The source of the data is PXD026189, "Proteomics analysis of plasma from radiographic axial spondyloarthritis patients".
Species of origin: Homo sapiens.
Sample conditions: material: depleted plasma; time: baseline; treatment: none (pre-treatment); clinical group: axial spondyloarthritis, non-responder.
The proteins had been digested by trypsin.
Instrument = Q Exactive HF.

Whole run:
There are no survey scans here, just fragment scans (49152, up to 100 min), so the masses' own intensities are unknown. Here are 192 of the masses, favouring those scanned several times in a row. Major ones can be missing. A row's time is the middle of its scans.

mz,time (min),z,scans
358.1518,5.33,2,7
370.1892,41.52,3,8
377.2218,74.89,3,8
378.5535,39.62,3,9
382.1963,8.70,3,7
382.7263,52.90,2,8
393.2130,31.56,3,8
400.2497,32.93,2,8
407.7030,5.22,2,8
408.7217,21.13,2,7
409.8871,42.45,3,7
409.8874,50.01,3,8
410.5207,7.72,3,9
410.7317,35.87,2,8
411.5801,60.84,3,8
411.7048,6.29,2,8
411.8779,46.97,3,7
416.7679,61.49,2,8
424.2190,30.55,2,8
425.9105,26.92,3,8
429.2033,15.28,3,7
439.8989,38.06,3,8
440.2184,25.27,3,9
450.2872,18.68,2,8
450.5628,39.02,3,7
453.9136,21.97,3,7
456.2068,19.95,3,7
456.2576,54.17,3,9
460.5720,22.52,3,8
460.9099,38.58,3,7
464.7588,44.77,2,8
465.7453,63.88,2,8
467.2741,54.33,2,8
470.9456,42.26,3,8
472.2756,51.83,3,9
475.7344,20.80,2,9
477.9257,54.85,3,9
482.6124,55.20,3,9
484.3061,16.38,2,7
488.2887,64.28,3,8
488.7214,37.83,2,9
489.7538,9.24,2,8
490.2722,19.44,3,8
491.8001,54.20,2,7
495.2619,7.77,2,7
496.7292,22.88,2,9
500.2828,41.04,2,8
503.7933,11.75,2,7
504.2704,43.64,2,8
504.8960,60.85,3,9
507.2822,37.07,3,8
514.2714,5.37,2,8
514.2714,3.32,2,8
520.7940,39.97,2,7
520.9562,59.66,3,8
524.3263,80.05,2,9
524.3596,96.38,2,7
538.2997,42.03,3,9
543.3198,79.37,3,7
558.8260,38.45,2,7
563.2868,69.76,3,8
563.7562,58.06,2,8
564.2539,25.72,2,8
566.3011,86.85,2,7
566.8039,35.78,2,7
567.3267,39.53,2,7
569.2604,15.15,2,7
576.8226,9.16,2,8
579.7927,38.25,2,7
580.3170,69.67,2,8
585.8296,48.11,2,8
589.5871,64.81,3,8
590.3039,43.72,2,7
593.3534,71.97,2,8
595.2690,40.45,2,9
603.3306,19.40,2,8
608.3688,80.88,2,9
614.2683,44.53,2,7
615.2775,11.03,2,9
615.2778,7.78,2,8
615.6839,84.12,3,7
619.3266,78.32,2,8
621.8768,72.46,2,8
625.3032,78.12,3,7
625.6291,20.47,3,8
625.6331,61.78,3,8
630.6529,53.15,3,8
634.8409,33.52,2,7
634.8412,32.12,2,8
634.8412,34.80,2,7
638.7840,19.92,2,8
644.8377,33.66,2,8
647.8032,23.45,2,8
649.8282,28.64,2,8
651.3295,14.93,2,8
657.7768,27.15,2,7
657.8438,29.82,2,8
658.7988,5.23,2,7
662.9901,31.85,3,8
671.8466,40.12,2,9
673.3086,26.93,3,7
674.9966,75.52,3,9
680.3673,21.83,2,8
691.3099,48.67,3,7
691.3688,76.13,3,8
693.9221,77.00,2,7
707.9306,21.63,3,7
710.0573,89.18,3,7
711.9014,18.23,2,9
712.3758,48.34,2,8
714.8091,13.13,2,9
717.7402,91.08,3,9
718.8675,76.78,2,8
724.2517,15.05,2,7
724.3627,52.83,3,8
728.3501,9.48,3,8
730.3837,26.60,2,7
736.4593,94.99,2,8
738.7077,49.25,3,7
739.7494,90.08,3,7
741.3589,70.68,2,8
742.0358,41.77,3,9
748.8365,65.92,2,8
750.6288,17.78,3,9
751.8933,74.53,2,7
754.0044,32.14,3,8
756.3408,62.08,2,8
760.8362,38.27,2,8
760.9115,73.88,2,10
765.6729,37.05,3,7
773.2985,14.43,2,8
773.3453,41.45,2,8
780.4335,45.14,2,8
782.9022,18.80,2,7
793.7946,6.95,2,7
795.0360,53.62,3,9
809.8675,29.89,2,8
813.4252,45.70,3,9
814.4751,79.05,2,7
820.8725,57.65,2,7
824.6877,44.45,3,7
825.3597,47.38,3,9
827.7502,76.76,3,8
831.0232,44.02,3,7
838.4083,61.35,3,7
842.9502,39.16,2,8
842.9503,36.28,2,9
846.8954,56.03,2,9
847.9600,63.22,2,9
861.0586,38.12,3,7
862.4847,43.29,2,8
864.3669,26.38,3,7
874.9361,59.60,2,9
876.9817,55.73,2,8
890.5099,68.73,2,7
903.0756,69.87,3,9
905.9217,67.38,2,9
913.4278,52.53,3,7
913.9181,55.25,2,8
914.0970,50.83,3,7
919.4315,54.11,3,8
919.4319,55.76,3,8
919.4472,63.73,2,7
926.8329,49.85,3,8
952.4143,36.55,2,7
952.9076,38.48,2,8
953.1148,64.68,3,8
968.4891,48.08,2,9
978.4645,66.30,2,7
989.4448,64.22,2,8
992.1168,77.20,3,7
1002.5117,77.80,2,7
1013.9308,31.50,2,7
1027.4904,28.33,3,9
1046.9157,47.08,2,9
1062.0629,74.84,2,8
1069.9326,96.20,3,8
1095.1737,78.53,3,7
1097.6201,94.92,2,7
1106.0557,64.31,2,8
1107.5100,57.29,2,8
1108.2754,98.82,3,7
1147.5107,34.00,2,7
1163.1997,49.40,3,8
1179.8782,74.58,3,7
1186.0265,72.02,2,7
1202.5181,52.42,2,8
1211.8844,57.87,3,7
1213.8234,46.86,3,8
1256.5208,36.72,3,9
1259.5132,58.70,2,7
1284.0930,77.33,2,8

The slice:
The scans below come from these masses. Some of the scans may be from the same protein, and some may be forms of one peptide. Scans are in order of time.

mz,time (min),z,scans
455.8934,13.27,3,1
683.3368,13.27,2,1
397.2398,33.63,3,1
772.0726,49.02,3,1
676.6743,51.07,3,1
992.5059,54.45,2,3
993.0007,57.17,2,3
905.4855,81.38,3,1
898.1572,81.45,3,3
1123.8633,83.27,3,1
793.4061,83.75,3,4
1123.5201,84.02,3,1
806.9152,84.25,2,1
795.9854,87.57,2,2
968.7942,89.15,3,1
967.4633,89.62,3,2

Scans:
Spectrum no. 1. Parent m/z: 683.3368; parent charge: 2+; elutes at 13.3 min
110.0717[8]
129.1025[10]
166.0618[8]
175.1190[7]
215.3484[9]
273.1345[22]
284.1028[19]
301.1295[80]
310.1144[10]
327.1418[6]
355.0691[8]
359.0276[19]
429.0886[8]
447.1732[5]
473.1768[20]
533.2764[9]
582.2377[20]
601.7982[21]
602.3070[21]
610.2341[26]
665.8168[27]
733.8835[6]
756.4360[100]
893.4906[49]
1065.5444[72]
Likeliest peptide: YHGDHPVANSLR (0.90)
Protein: Complement C4-A (C4A, P0C0L4) (or a close relative)
Assignments: immonium H at 110.07, y1 at 175.12, a2 at 273.13, b2 at 301.13, internal-HGD at 310.11, internal-HGDH at 447.17, b4 at 473.18, y10^2 at 533.28, a5 at 582.24, y11^2 at 601.80, b5 at 610.23, y7 at 756.44, y8 at 893.49, y10 at 1065.54

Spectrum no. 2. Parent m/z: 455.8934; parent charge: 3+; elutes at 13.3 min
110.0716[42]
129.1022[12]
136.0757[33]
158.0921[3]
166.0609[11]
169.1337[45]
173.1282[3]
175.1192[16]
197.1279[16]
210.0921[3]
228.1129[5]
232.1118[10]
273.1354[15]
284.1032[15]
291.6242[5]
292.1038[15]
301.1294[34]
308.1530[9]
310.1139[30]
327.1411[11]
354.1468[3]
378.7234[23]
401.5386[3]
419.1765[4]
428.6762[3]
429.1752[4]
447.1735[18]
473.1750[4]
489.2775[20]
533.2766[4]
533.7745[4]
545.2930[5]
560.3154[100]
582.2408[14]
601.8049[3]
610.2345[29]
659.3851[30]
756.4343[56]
Same neutral mass as scan 1, at another charge and at about the same time. Shared peaks include scan 1's b2, b4, b5, y1, y7, y10^2 and y11^2.
Likeliest peptide: YHGDHPVANSLR (0.99)
Protein: Complement C4-A (C4A, P0C0L4) (or a close relative)
Assignments: immonium H at 110.07, immonium Y at 136.08, y1-NH3 at 158.09, internal-PV-CO at 169.13, y1 at 175.12, internal-PV at 197.13, a2 at 273.14, b2 at 301.13, internal-HGD at 310.11, b6^2 at 354.15, y7^2 at 378.72, y11^3 at 401.54, internal-HGDH at 447.17, b4 at 473.18, y4 at 489.28, y10^2 at 533.28, y10^2+i at 533.77, y5 at 560.32, a5 at 582.24, y11^2 at 601.80, b5 at 610.23, y6 at 659.39, y7 at 756.43

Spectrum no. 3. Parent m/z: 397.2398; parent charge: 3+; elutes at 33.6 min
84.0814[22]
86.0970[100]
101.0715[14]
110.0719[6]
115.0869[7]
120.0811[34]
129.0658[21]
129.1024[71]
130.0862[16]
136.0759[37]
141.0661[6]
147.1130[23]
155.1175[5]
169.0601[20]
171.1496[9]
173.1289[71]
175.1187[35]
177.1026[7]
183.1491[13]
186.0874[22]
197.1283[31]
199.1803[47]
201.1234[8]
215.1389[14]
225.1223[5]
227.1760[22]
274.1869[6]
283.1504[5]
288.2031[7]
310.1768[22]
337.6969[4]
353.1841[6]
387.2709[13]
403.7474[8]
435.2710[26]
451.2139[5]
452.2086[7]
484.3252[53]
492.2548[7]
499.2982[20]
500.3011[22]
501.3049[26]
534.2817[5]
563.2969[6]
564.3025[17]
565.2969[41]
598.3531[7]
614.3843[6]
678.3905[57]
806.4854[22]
Likeliest peptide: GQVVKGSVFLR (0.99)
Protein: Complement C4-A (C4A, P0C0L4) (or a close relative)
Assignments: immonium K-NH3 at 84.08, immonium L/I at 86.10, immonium Q at 101.07, immonium F at 120.08, b2-NH3 at 169.06, y1 at 175.12, b2 at 186.09, y2 at 288.20, y7^2 at 403.75, y3 at 435.27, b10-H2O^2 at 499.30, y6 at 678.39, y7 at 806.49

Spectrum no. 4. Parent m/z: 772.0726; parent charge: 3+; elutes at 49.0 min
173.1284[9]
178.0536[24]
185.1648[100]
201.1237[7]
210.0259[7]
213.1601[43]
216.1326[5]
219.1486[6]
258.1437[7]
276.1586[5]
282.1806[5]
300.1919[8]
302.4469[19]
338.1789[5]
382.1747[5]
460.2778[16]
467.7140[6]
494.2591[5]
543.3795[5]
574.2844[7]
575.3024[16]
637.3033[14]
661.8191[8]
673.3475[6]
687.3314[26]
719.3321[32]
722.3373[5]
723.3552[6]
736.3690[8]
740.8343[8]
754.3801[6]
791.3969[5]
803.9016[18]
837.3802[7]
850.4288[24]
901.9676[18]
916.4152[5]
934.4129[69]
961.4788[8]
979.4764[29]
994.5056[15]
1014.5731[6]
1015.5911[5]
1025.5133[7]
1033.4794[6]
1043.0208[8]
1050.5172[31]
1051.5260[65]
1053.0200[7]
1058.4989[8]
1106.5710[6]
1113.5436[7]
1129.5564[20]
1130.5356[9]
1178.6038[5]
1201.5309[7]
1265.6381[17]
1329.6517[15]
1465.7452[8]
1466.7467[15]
Likeliest peptide: LVNGQSHISLSKAEFQDALEK (0.99)
Protein: Complement C4-A (C4A, P0C0L4) (or a close relative)
Assignments: internal-IS-CO at 173.13, a2 at 185.16, internal-IS at 201.12, b2 at 213.16, internal-SK at 216.13, y2-H2O at 258.14, y2 at 276.16, y4 at 460.28, y5 at 575.30, b7 at 736.37, y7 at 850.43, y16^2 at 901.97, y8 at 979.48, y18^2 at 994.51, y9-NH3 at 1033.48, y19-NH3^2 at 1043.02, y9 at 1050.52, y19^2 at 1051.53, y10 at 1178.60, y11 at 1265.64, y13 at 1465.75

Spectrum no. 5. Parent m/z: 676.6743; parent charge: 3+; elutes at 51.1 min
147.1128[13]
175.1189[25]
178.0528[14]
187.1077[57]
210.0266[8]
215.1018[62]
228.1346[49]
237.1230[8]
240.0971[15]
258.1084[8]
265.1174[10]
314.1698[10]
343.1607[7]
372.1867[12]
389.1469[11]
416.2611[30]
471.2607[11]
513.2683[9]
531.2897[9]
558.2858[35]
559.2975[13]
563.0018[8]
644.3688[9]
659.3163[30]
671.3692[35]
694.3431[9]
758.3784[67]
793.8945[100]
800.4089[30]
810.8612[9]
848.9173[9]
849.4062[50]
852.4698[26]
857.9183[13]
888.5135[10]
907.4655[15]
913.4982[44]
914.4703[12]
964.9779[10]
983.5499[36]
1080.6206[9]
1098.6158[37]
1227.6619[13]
Likeliest peptide: VDVQAGAC[Carbamidomethyl]EGKLELSVD[Dehydrated]GAK (0.85)
Protein: Complement C4-A (C4A, P0C0L4) (or a close relative)
Assignments: y1 at 147.11, a2 at 187.11, b2 at 215.10, internal-VQ at 228.13, b3 at 314.17, internal-DVQ at 343.16, y4 at 372.19, y5 at 471.26, b5 at 513.27, y6 at 558.29, y7 at 671.37, y13^2 at 694.34, y15^2 at 758.38, y16^2 at 793.89, y8 at 800.41, y17-H2O^2 at 848.92, y17-NH3^2 at 849.41, y17^2 at 857.92, y18^2 at 907.47, y9 at 913.50, y19^2 at 964.98, y11-H2O at 1080.62, y11 at 1098.62, y12 at 1227.66

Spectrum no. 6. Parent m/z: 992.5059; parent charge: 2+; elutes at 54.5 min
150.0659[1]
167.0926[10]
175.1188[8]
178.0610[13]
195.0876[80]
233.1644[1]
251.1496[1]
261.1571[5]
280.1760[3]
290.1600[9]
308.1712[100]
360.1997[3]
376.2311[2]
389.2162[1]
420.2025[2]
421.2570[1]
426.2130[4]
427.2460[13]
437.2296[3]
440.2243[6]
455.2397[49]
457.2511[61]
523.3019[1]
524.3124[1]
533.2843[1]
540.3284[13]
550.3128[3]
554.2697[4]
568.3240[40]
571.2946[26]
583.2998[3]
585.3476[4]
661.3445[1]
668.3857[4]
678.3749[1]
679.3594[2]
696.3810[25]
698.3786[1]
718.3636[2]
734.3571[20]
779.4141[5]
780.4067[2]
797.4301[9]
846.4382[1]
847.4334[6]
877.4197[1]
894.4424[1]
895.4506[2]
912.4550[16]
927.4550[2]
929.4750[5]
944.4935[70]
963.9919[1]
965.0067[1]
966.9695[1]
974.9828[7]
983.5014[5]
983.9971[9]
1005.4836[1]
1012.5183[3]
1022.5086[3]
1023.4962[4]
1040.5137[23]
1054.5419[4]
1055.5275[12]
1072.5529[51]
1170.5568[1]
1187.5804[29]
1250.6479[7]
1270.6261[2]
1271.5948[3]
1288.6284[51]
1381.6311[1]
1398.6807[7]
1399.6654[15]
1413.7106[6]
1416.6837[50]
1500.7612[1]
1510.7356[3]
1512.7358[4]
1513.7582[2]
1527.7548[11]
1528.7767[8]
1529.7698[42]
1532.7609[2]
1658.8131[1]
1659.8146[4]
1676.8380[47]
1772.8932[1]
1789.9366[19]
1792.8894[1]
Likeliest peptide: GHLFLQTDQPIYNPGQR (0.99)
Protein: Complement C4-A (C4A, P0C0L4) (or a close relative)
Assignments: a2 at 167.09, y1 at 175.12, b2 at 195.09, internal-LF-CO at 233.16, internal-HL at 251.15, internal-LF at 261.16, a3 at 280.18, b3-H2O at 290.16, b3 at 308.17, y3 at 360.20, internal-FLQ at 389.22, a4 at 427.25, b4-H2O at 437.23, y4-NH3 at 440.22, b4 at 455.24, y4 at 457.25, a5 at 540.33, b5-H2O at 550.31, y5-NH3 at 554.27, b5 at 568.32, y5 at 571.29, a6 at 668.39, b6-H2O at 678.37, b6-NH3 at 679.36, b6 at 696.38, y6 at 734.36, b7-H2O at 779.41, b7-NH3 at 780.41, b7 at 797.43, y7 at 847.43, b8-H2O at 894.44, b8 at 912.46, y8 at 944.49, y16^2 at 963.99, prec-H2O^2 at 983.50, prec-NH3^2 at 984.00, a9 at 1012.52, b9-H2O at 1022.51, b9-NH3 at 1023.50, b9 at 1040.51, y9-NH3 at 1055.53, y9 at 1072.55, y10-NH3 at 1170.56, y10 at 1187.58, b11 at 1250.65, y11-H2O at 1270.63, y11-NH3 at 1271.59, y11 at 1288.63, y12-H2O at 1398.68, y12-NH3 at 1399.67, b12 at 1413.71, y12 at 1416.68, b13-NH3 at 1510.74, y13-NH3 at 1512.74, b13 at 1527.75, y13 at 1529.77, y14-H2O at 1658.81, y14-NH3 at 1659.81, y14 at 1676.84, y15-NH3 at 1772.89

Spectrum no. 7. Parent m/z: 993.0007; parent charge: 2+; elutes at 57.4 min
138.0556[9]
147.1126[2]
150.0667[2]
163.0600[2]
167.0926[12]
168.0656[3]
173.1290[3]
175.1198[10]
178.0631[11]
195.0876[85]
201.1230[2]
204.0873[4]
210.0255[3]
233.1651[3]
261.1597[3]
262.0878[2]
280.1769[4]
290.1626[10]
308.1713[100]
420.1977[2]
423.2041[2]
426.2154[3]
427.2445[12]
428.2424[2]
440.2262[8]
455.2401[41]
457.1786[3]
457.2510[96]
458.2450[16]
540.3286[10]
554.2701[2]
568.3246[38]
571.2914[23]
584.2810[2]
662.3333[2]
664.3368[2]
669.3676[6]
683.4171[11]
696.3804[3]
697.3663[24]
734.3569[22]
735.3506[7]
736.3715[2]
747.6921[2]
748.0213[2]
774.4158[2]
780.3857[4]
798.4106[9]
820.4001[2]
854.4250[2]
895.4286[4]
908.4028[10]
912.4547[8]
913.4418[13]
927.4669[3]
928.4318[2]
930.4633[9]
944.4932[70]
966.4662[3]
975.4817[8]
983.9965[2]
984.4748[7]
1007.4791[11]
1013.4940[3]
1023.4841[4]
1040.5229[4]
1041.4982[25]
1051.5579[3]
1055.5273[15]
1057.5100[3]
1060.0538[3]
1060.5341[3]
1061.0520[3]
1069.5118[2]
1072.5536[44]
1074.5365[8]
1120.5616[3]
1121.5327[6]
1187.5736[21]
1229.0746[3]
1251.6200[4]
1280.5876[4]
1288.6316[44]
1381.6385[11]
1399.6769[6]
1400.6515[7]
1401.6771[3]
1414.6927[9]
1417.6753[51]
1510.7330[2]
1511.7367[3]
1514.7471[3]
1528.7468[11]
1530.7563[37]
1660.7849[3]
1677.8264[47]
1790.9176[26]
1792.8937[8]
Against scan 6, this peptide measures about 0.99 Da heavier. Shared peaks include that scan's y1, y4, y5, y6, y8, y9, y10 and y11. Shifted by that mass: scan 6's b6 to 697.37, b7 to 798.41, b8 to 913.44, b9 to 1041.50, b12 to 1414.69.
Likeliest peptide: GHLFLQ[Deamidated]TDQPIYNPGQR (0.99)
Protein: Complement C4-A (C4A, P0C0L4) (or a close relative)
Assignments: a2 at 167.09, y1 at 175.12, b2 at 195.09, internal-LF-CO at 233.17, internal-LF at 261.16, a3 at 280.18, b3-H2O at 290.16, b3 at 308.17, a4 at 427.24, y4-NH3 at 440.23, b4 at 455.24, y4 at 457.25, a5 at 540.33, y5-NH3 at 554.27, b5 at 568.32, y5 at 571.29, a6 at 669.37, b6 at 697.37, y6 at 734.36, b7 at 798.41, b8-H2O at 895.43, b8 at 913.44, y8-NH3 at 927.47, y8 at 944.49, prec-H2O^2 at 984.00, prec-NH3^2 at 984.47, b9-H2O at 1023.48, b9 at 1041.50, y9-NH3 at 1055.53, y9 at 1072.55, b10-NH3 at 1121.53, y10 at 1187.57, y11 at 1288.63, y12-NH3 at 1400.65, b12 at 1414.69, y12 at 1417.68, b13-H2O at 1510.73, b13-H2O+i at 1511.74, b13 at 1528.75, y13 at 1530.76, y14-NH3 at 1660.78, y14 at 1677.83, y15 at 1790.92

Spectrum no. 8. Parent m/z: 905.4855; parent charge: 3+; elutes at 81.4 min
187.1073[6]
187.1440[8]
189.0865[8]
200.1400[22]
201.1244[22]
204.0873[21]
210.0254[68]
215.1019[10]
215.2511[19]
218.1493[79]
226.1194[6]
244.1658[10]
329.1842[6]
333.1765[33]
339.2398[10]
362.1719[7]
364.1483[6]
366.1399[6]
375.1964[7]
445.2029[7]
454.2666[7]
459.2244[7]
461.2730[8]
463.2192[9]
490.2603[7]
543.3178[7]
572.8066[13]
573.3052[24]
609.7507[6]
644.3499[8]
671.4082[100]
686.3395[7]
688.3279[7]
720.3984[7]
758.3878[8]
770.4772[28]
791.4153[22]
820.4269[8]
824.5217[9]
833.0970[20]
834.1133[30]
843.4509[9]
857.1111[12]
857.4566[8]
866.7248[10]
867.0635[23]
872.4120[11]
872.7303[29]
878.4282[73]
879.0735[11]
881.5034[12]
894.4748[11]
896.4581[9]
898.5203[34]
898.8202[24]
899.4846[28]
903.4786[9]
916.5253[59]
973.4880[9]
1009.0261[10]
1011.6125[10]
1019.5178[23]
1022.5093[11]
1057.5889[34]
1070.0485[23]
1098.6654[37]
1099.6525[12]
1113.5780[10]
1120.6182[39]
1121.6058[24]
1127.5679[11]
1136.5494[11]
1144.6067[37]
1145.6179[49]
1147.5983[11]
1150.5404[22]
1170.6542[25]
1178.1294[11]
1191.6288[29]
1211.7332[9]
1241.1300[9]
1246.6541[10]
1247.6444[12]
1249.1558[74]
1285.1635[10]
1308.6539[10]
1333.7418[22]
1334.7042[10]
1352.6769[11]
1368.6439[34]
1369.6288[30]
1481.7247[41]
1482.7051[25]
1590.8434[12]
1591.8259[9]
Likeliest peptide: none found

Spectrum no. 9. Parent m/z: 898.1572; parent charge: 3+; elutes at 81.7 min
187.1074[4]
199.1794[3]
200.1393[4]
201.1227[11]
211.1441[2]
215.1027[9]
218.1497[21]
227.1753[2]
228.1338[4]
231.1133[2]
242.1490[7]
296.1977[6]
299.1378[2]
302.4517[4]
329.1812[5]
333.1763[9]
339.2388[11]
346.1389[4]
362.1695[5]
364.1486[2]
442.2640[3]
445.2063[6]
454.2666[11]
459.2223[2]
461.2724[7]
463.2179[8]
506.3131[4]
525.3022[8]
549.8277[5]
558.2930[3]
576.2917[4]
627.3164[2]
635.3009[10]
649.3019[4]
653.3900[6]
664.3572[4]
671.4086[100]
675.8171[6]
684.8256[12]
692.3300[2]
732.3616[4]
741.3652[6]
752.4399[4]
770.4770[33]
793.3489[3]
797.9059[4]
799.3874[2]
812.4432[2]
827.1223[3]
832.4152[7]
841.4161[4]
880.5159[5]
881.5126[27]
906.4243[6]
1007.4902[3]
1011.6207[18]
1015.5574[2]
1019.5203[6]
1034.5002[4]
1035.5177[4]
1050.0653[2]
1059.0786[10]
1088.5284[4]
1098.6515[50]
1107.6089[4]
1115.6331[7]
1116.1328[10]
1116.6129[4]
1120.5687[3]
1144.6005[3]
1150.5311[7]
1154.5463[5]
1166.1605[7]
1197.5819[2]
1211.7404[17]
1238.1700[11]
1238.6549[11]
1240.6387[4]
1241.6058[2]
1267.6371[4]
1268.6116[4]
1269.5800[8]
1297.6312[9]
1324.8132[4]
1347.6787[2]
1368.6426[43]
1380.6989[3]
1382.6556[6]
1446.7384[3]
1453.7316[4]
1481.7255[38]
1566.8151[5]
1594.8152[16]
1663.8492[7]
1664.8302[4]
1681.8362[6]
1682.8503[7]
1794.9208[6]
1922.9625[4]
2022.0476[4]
Likeliest peptide: VDFTLSSERDFALLSLQVPLKDAK (0.99)
Protein: Complement C4-A (C4A, P0C0L4) (or a close relative)
Assignments: a2 at 187.11, internal-LL-CO at 199.18, y2-H2O at 200.14, y2-NH3 at 201.12, internal-PL at 211.14, b2 at 215.10, y2 at 218.15, internal-LL at 227.18, internal-QV at 228.13, internal-LQ at 242.15, internal-SLQ at 329.18, y3 at 333.18, internal-PLK at 339.24, internal-DFT-H2O at 346.14, b3 at 362.17, internal-DFT at 364.15, internal-LSLQ at 442.26, b4-H2O at 445.21, internal-PLKD at 454.27, y4 at 461.27, b4 at 463.22, y9^2 at 506.31, internal-PLKDA at 525.30, y10^2 at 549.83, b5-H2O at 558.29, b5 at 576.29, b11^2 at 649.30, y6-H2O at 653.39, y6 at 671.41, b12-H2O^2 at 675.82, b12^2 at 684.83, b7-H2O at 732.36, b13^2 at 741.37, y7 at 770.48, b14^2 at 797.91, b15-H2O^2 at 832.42, b15^2 at 841.42, y8-H2O at 880.52, y8-NH3 at 881.51, y9 at 1011.62, y18^2 at 1015.56, b9 at 1035.52, y19-H2O^2 at 1050.07, y19^2 at 1059.08, y10 at 1098.65, b20-H2O^2 at 1107.61, y20^2 at 1115.63, y20^2+i at 1116.13, b20^2 at 1116.61, b10 at 1150.53, y21^2 at 1166.16, y11 at 1211.74, b22^2 at 1238.17, y12 at 1324.81, b12 at 1368.64, a13 at 1453.73, b13 at 1481.73, a14 at 1566.82, b14 at 1594.82, b15-H2O at 1663.85, b15-NH3 at 1664.83, b15 at 1681.84, b15+i at 1682.85, b16 at 1794.92, b17 at 1922.96, b18 at 2022.05

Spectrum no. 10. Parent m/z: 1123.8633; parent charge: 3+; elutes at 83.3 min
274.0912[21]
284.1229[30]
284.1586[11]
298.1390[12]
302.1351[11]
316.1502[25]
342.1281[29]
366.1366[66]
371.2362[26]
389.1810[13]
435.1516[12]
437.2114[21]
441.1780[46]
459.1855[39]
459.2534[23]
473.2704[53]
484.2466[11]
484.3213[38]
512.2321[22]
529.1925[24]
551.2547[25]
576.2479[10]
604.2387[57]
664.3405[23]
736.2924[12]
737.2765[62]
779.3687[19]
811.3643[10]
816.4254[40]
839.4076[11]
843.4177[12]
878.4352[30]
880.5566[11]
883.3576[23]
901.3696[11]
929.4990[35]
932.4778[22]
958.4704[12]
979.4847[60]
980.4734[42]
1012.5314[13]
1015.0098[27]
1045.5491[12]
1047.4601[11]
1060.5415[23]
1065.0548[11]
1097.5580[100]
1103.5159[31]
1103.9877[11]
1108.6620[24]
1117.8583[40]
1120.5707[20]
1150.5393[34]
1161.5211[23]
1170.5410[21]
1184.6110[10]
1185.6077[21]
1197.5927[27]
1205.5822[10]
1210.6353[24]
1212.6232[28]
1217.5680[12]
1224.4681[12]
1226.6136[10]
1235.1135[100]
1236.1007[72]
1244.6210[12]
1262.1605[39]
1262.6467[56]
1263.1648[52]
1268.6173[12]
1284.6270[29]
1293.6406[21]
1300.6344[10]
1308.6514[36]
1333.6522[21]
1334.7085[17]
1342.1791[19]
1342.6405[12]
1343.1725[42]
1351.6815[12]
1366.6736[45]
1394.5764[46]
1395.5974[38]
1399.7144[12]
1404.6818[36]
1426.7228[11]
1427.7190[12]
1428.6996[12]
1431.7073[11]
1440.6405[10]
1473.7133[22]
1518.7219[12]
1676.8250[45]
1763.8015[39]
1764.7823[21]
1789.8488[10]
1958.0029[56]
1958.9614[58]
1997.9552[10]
Likeliest peptide: QPYSYDFPEDVAPALGTSFSHMLGATNPTQK (0.90)
Protein: Complement C2 (C2, P06681)
Assignments: internal-PED at 342.13, b3 at 389.18, b4-NH3 at 459.19, y4 at 473.27, internal-PEDVA at 512.23, internal-YSYD at 529.19, b6-H2O at 736.29, b6-NH3 at 737.28, y8 at 816.43, b7-H2O at 883.36, b7 at 901.37, y9 at 929.50, y19^2 at 979.48, y20^2 at 1015.01, y10 at 1060.54, prec-H2O^3 at 1117.86, y11 at 1197.59, b10-H2O at 1224.47, y24-NH3^2 at 1226.61, y24^2 at 1235.11, y12 at 1284.63, y25^2 at 1308.65, b12-H2O at 1394.58, b12-NH3 at 1395.60, y13 at 1431.71, b27-NH3^2 at 1440.64, y14 at 1518.72, y16 at 1676.83, y19 at 1958.00

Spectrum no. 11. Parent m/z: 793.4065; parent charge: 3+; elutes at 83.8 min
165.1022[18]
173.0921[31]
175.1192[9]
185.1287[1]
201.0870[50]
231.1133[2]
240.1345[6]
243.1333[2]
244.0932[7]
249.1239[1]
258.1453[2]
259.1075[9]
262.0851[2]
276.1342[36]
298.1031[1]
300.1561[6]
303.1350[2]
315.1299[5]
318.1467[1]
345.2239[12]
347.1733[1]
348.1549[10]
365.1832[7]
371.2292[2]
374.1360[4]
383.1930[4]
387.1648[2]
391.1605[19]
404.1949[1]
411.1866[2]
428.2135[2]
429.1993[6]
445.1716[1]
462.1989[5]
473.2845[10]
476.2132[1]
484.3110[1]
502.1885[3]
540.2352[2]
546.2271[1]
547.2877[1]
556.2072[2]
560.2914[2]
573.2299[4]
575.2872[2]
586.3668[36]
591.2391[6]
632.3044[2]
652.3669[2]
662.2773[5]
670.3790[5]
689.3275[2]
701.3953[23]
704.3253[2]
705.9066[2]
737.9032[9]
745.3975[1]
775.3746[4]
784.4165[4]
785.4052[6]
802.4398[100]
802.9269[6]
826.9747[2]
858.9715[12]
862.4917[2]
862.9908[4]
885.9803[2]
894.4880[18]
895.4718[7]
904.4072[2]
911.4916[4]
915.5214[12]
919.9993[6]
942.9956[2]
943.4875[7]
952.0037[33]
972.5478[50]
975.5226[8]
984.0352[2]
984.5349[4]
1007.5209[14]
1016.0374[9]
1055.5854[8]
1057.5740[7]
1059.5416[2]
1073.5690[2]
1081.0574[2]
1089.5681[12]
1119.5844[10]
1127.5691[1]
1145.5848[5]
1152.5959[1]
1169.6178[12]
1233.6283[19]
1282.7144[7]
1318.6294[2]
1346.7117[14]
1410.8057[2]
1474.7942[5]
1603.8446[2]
Likeliest peptide: AEFQDALEKLNM[Oxidation]GITDLQGLR (0.99)
Protein: Complement C4-A (C4A, P0C0L4) (or a close relative)
Assignments: a2 at 173.09, y1 at 175.12, internal-AL at 185.13, b2 at 201.09, internal-EK-H2O at 240.13, internal-LE at 243.13, internal-QD at 244.09, internal-EK at 258.15, internal-NM[Oxidation] at 262.09, internal-FQ at 276.13, internal-DAL at 300.16, internal-QDA at 315.13, internal-M[Oxidation]GI at 318.15, y3 at 345.22, b3 at 348.15, internal-LEK at 371.23, internal-FQD at 391.16, internal-QDAL at 428.21, internal-DALE at 429.20, internal-FQDA at 462.20, y4 at 473.28, b4 at 476.21, internal-LEKL at 484.31, y10^2 at 560.29, b5-H2O at 573.23, y5 at 586.37, b5 at 591.24, b6 at 662.28, y6 at 701.40, y13-CH4SO^2 at 705.91, y13^2 at 737.90, y7-NH3 at 785.41, y7 at 802.44, y15-CH4SO^2 at 826.97, y15^2 at 858.97, y16-CH4SO^2 at 862.49, y16-CH4SO^2+i at 862.99, y16-NH3^2 at 885.98, y16^2 at 894.49, b8 at 904.41, y8 at 915.52, y17-CH4SO^2 at 920.00, y17-H2O^2 at 943.00, y17-NH3^2 at 943.49, y17^2 at 952.00, y9 at 972.55, y18-CH4SO^2 at 984.04, y18-CH4SO^2+i at 984.53, y18-NH3^2 at 1007.52, y18^2 at 1016.04, y10-CH4SO at 1055.59, y19-NH3^2 at 1081.06, y19^2 at 1089.57, y10 at 1119.58, b10-H2O at 1127.57, b10 at 1145.58, y11 at 1233.63, y12-CH4SO at 1282.71, y12 at 1346.71, y13-CH4SO at 1410.81, y13 at 1474.79, y14 at 1603.84

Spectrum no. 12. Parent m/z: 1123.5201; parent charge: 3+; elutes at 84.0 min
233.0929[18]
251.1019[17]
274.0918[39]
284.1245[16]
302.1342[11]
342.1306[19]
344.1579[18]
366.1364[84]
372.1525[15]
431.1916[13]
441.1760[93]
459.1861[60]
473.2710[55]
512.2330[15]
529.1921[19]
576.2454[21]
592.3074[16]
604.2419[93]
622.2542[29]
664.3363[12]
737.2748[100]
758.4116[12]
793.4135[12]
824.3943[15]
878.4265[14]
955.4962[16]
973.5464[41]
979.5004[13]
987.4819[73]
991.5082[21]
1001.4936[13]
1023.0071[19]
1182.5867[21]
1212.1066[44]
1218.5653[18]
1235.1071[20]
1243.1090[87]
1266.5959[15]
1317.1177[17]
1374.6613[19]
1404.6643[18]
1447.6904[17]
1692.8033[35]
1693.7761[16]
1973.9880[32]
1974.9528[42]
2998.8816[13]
Likeliest peptide: [Gln->pyro-Glu]-QPYSYDFPEDVAPALGTSFSHM[Oxidation]LGATNPTQK (0.90)
Protein: Complement C2 (C2, P06681)
Assignments: internal-YS-H2O at 233.09, internal-YS at 251.10, internal-PED at 342.13, a3 at 344.16, b3 at 372.15, a4 at 431.19, b4-H2O at 441.18, b4 at 459.19, y4 at 473.27, internal-PEDVA at 512.23, internal-YSYD at 529.19, b5-H2O at 604.24, b5 at 622.25, b6 at 737.27, y19-CH4SO^2 at 955.50, y19^2 at 987.48, y20^2 at 1023.01, y24^2 at 1243.11, y13 at 1447.69, y16 at 1692.80, y19 at 1973.99

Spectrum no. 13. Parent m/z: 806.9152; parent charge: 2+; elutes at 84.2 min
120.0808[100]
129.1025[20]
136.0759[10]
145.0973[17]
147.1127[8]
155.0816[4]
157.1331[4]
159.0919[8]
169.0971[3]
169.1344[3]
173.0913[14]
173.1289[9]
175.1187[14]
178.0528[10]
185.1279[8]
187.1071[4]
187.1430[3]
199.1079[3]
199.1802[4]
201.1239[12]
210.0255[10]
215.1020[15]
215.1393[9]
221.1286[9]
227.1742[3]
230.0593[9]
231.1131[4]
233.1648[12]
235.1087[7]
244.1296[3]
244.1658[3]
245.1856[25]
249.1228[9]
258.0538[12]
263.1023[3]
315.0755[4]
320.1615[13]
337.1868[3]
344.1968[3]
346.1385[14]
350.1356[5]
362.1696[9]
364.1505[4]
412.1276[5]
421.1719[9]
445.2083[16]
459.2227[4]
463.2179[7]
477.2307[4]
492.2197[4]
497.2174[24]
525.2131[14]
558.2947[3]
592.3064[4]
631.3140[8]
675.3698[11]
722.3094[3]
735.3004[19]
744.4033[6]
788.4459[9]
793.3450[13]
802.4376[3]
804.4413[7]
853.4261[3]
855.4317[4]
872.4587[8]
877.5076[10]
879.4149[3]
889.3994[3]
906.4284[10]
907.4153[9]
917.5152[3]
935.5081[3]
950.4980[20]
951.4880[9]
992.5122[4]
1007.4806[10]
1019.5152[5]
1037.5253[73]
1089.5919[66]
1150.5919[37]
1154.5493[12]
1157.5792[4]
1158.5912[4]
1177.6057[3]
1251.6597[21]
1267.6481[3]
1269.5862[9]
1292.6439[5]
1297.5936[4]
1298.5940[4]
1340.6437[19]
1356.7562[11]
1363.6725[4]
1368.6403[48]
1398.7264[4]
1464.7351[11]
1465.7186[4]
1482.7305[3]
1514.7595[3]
Compared with scan 9, the neutral mass is about 1079.63 Da lighter. Recurring here: scan 9's b2, b3, b4 and b12. Moved by the same mass: scan 9's y12 to 245.19 (y2 here).
Likeliest peptide: VDFTLSSERDFALL (0.99)
Protein: Complement C4-A (C4A, P0C0L4) (or a close relative)
Assignments: immonium F at 120.08, a2 at 187.11, b2 at 215.10, y2-H2O at 227.17, y2 at 245.19, internal-DFT-H2O at 346.14, b3 at 362.17, internal-DFT at 364.15, b4-H2O at 445.21, b4 at 463.22, internal-DFTL at 477.23, b5-H2O at 558.29, b8 at 879.41, y8 at 950.50, y9-H2O at 1019.52, y9 at 1037.53, y11 at 1251.66, b11 at 1297.59, b11+i at 1298.59, a12 at 1340.64, b12 at 1368.64, y12 at 1398.73

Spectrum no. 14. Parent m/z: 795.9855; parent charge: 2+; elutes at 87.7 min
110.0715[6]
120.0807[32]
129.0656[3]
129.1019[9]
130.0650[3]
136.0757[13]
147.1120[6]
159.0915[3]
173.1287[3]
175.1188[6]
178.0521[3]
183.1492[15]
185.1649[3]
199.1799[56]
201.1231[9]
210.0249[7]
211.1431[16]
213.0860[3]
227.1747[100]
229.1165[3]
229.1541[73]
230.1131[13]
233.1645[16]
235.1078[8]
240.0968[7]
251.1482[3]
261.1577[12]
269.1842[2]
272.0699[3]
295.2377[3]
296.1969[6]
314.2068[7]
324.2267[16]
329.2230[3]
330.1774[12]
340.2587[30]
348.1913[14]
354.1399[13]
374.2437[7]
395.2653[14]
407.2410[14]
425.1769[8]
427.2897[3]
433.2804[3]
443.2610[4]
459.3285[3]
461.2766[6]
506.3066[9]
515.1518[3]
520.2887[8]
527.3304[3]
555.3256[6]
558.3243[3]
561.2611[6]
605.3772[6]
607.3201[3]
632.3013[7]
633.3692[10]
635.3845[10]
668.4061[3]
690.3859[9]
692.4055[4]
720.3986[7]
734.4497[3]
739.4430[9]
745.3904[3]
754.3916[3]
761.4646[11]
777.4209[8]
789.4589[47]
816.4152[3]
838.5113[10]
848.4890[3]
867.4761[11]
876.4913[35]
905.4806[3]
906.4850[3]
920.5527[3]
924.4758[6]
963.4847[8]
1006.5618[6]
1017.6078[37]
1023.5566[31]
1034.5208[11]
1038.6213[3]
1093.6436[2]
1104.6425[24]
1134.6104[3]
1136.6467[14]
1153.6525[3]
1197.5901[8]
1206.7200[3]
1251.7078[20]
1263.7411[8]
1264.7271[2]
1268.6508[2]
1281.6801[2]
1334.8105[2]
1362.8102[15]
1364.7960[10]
Likeliest peptide: LLLFSPSVVHLGVPL (0.99)
Protein: Complement C4-A (C4A, P0C0L4) (or a close relative)
Assignments: immonium H at 110.07, immonium F at 120.08, a2 at 199.18, y2-H2O at 211.14, b2 at 227.17, y2 at 229.15, internal-LF-CO at 233.16, internal-FS at 235.11, internal-HL at 251.15, internal-LF at 261.16, internal-LFS-H2O at 330.18, b3 at 340.26, internal-LFS at 348.19, internal-LLF at 374.24, internal-VHLG at 407.24, internal-LLFS at 461.28, internal-PSVVH at 520.29, internal-PSVVHL at 633.37, y6 at 635.38, y7 at 734.45, y14^2 at 739.44, y9 at 920.55, y10 at 1017.61, b10 at 1093.64, y11 at 1104.64, b11 at 1206.72, y12 at 1251.71, b12 at 1263.74, a13 at 1334.81, b13 at 1362.81, y13 at 1364.80

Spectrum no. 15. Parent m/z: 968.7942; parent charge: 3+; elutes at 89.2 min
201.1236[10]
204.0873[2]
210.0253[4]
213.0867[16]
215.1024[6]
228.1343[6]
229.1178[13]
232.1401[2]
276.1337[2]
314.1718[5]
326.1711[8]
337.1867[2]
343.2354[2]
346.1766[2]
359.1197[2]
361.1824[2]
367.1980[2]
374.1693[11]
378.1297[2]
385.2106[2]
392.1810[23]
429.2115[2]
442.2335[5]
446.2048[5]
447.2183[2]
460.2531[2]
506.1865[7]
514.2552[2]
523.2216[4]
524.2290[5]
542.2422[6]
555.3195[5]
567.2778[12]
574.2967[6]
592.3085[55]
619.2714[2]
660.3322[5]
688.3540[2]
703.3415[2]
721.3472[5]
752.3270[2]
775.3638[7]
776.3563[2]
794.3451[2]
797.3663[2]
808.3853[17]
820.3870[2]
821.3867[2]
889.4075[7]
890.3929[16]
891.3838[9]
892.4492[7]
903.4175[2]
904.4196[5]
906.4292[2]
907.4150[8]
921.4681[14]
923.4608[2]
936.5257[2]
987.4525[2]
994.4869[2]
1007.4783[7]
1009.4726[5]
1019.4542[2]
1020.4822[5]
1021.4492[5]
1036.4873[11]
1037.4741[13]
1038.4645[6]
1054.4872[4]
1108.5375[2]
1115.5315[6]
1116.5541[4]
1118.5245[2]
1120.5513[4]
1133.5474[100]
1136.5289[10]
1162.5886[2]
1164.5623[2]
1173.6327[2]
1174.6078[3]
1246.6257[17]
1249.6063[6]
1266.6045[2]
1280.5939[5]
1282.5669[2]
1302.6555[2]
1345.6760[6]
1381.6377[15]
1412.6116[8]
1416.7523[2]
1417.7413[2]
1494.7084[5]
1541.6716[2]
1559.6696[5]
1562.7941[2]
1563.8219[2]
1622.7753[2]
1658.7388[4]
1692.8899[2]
Likeliest peptide: EVYMPSSIFQDDFVIPDISEPGTW[Trp->Kynurenin]K (0.90)
Protein: Complement C4-A (C4A, P0C0L4) (or a close relative)
Assignments: a2 at 201.12, internal-PD at 213.09, b2 at 229.12, internal-FQ at 276.13, internal-IPD at 326.17, y2 at 337.19, internal-QDD at 359.12, y6^2 at 361.18, b3-H2O at 374.17, internal-DDF at 378.13, internal-PSSI at 385.21, b3 at 392.18, internal-PGTW[Trp->Kynurenin] at 446.20, internal-FQDD at 506.19, b4 at 523.22, internal-PDISE at 542.24, y10^2 at 567.28, y5-H2O at 574.30, y5 at 592.31, internal-PSSIFQ at 660.33, y6-H2O at 703.34, y6 at 721.35, b7 at 794.35, y7 at 808.39, b8-H2O at 889.41, b8 at 907.42, y8 at 921.47, y9-NH3 at 1019.45, y9 at 1036.49, b9 at 1054.49, y10-H2O at 1115.53, y10 at 1133.55, y11 at 1246.63, b12 at 1412.61, b13-H2O at 1541.67, b13 at 1559.67, b14 at 1658.74

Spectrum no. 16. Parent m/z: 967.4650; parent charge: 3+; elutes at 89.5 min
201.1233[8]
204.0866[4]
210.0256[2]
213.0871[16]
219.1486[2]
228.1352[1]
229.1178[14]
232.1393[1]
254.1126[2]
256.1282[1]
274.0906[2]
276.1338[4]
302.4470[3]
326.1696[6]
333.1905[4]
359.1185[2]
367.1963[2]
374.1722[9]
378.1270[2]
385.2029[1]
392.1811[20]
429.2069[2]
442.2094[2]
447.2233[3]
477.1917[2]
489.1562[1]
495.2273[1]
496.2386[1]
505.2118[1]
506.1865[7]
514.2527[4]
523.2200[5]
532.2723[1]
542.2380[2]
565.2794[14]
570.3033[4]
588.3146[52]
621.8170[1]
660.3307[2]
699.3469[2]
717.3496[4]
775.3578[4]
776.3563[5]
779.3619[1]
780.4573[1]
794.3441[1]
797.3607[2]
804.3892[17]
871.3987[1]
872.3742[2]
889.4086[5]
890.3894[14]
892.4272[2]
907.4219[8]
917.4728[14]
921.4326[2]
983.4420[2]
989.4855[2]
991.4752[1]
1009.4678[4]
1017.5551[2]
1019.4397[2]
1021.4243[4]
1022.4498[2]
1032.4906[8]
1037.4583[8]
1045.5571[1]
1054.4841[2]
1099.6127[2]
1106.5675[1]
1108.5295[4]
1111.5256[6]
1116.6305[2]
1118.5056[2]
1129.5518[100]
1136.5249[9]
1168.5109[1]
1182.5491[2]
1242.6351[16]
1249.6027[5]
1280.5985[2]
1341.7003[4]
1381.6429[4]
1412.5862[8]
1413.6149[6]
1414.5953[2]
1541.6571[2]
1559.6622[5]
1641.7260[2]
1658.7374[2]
Against scan 15, this peptide measures about 3.99 Da lighter. Recurring here: scan 15's b3, b4, b7, b8, b9, b12, b13 and b14. Shifted by that mass: scan 15's y2 to 333.19, y5 to 588.31, y6 to 717.35, y7 to 804.39, y8 to 917.47.
Likeliest peptide: EVYMPSSIFQDDFVIPDISEPGTWK (0.99)
Protein: Complement C4-A (C4A, P0C0L4) (or a close relative)
Assignments: a2 at 201.12, internal-PD at 213.09, b2 at 229.12, internal-PGT at 256.13, internal-FQ at 276.13, internal-IPD at 326.17, y2 at 333.19, internal-QDD at 359.12, b3-H2O at 374.17, internal-DDF at 378.13, b3 at 392.18, internal-PGTW at 442.21, a4 at 495.23, b4-H2O at 505.21, internal-FQDD at 506.19, b4 at 523.22, internal-PSSIF at 532.27, y10^2 at 565.28, y5-H2O at 570.30, y5 at 588.31, y11^2 at 621.82, internal-PSSIFQ at 660.33, y6-H2O at 699.35, y6 at 717.35, b7 at 794.34, y7 at 804.39, b8-H2O at 889.41, b8 at 907.42, y8 at 917.47, y9 at 1032.49, b9 at 1054.48, y10-H2O at 1111.53, y10 at 1129.55, b10 at 1182.55, y11 at 1242.64, y12 at 1341.70, b12 at 1412.59, b13-H2O at 1541.66, b13 at 1559.66, b14-NH3 at 1641.73, b14 at 1658.74

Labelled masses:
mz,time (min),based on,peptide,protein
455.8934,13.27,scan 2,YHGDHPVANSLR,C4A (or a close relative)
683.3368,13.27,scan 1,YHGDHPVANSLR,C4A (or a close relative)
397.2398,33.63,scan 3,GQVVKGSVFLR,C4A (or a close relative)
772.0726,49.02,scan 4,LVNGQSHISLSKAEFQDALEK,C4A (or a close relative)
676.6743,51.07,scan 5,VDVQAGAC[Carbamidomethyl]EGKLELSVD[Dehydrated]GAK,C4A (or a close relative)
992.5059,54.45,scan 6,GHLFLQTDQPIYNPGQR,C4A (or a close relative)
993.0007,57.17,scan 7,GHLFLQ[Deamidated]TDQPIYNPGQR,C4A (or a close relative)
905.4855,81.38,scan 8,no label,-
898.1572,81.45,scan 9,VDFTLSSERDFALLSLQVPLKDAK,C4A (or a close relative)
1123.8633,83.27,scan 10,QPYSYDFPEDVAPALGTSFSHMLGATNPTQK,C2
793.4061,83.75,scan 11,AEFQDALEKLNM[Oxidation]GITDLQGLR,C4A (or a close relative)
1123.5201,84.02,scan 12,[Gln->pyro-Glu]-QPYSYDFPEDVAPALGTSFSHM[Oxidation]LGATNPTQK,C2
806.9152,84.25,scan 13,VDFTLSSERDFALL,C4A (or a close relative)
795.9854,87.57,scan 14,LLLFSPSVVHLGVPL,C4A (or a close relative)
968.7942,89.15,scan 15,EVYMPSSIFQDDFVIPDISEPGTW[Trp->Kynurenin]K,C4A (or a close relative)
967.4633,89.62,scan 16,EVYMPSSIFQDDFVIPDISEPGTWK,C4A (or a close relative)

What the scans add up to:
- Scans 1, 2, 3, 4, 5, 6, 7, 9, 11, 13, 14, 15 and 16: 10 peptides of Complement C4-A (C4A, P0C0L4). These scans cover residues 23-37, 49-59, 72-95, 139-155, 190-214, 305-337 and 548-579 of its 1744 residues. Each could also come from a close relative.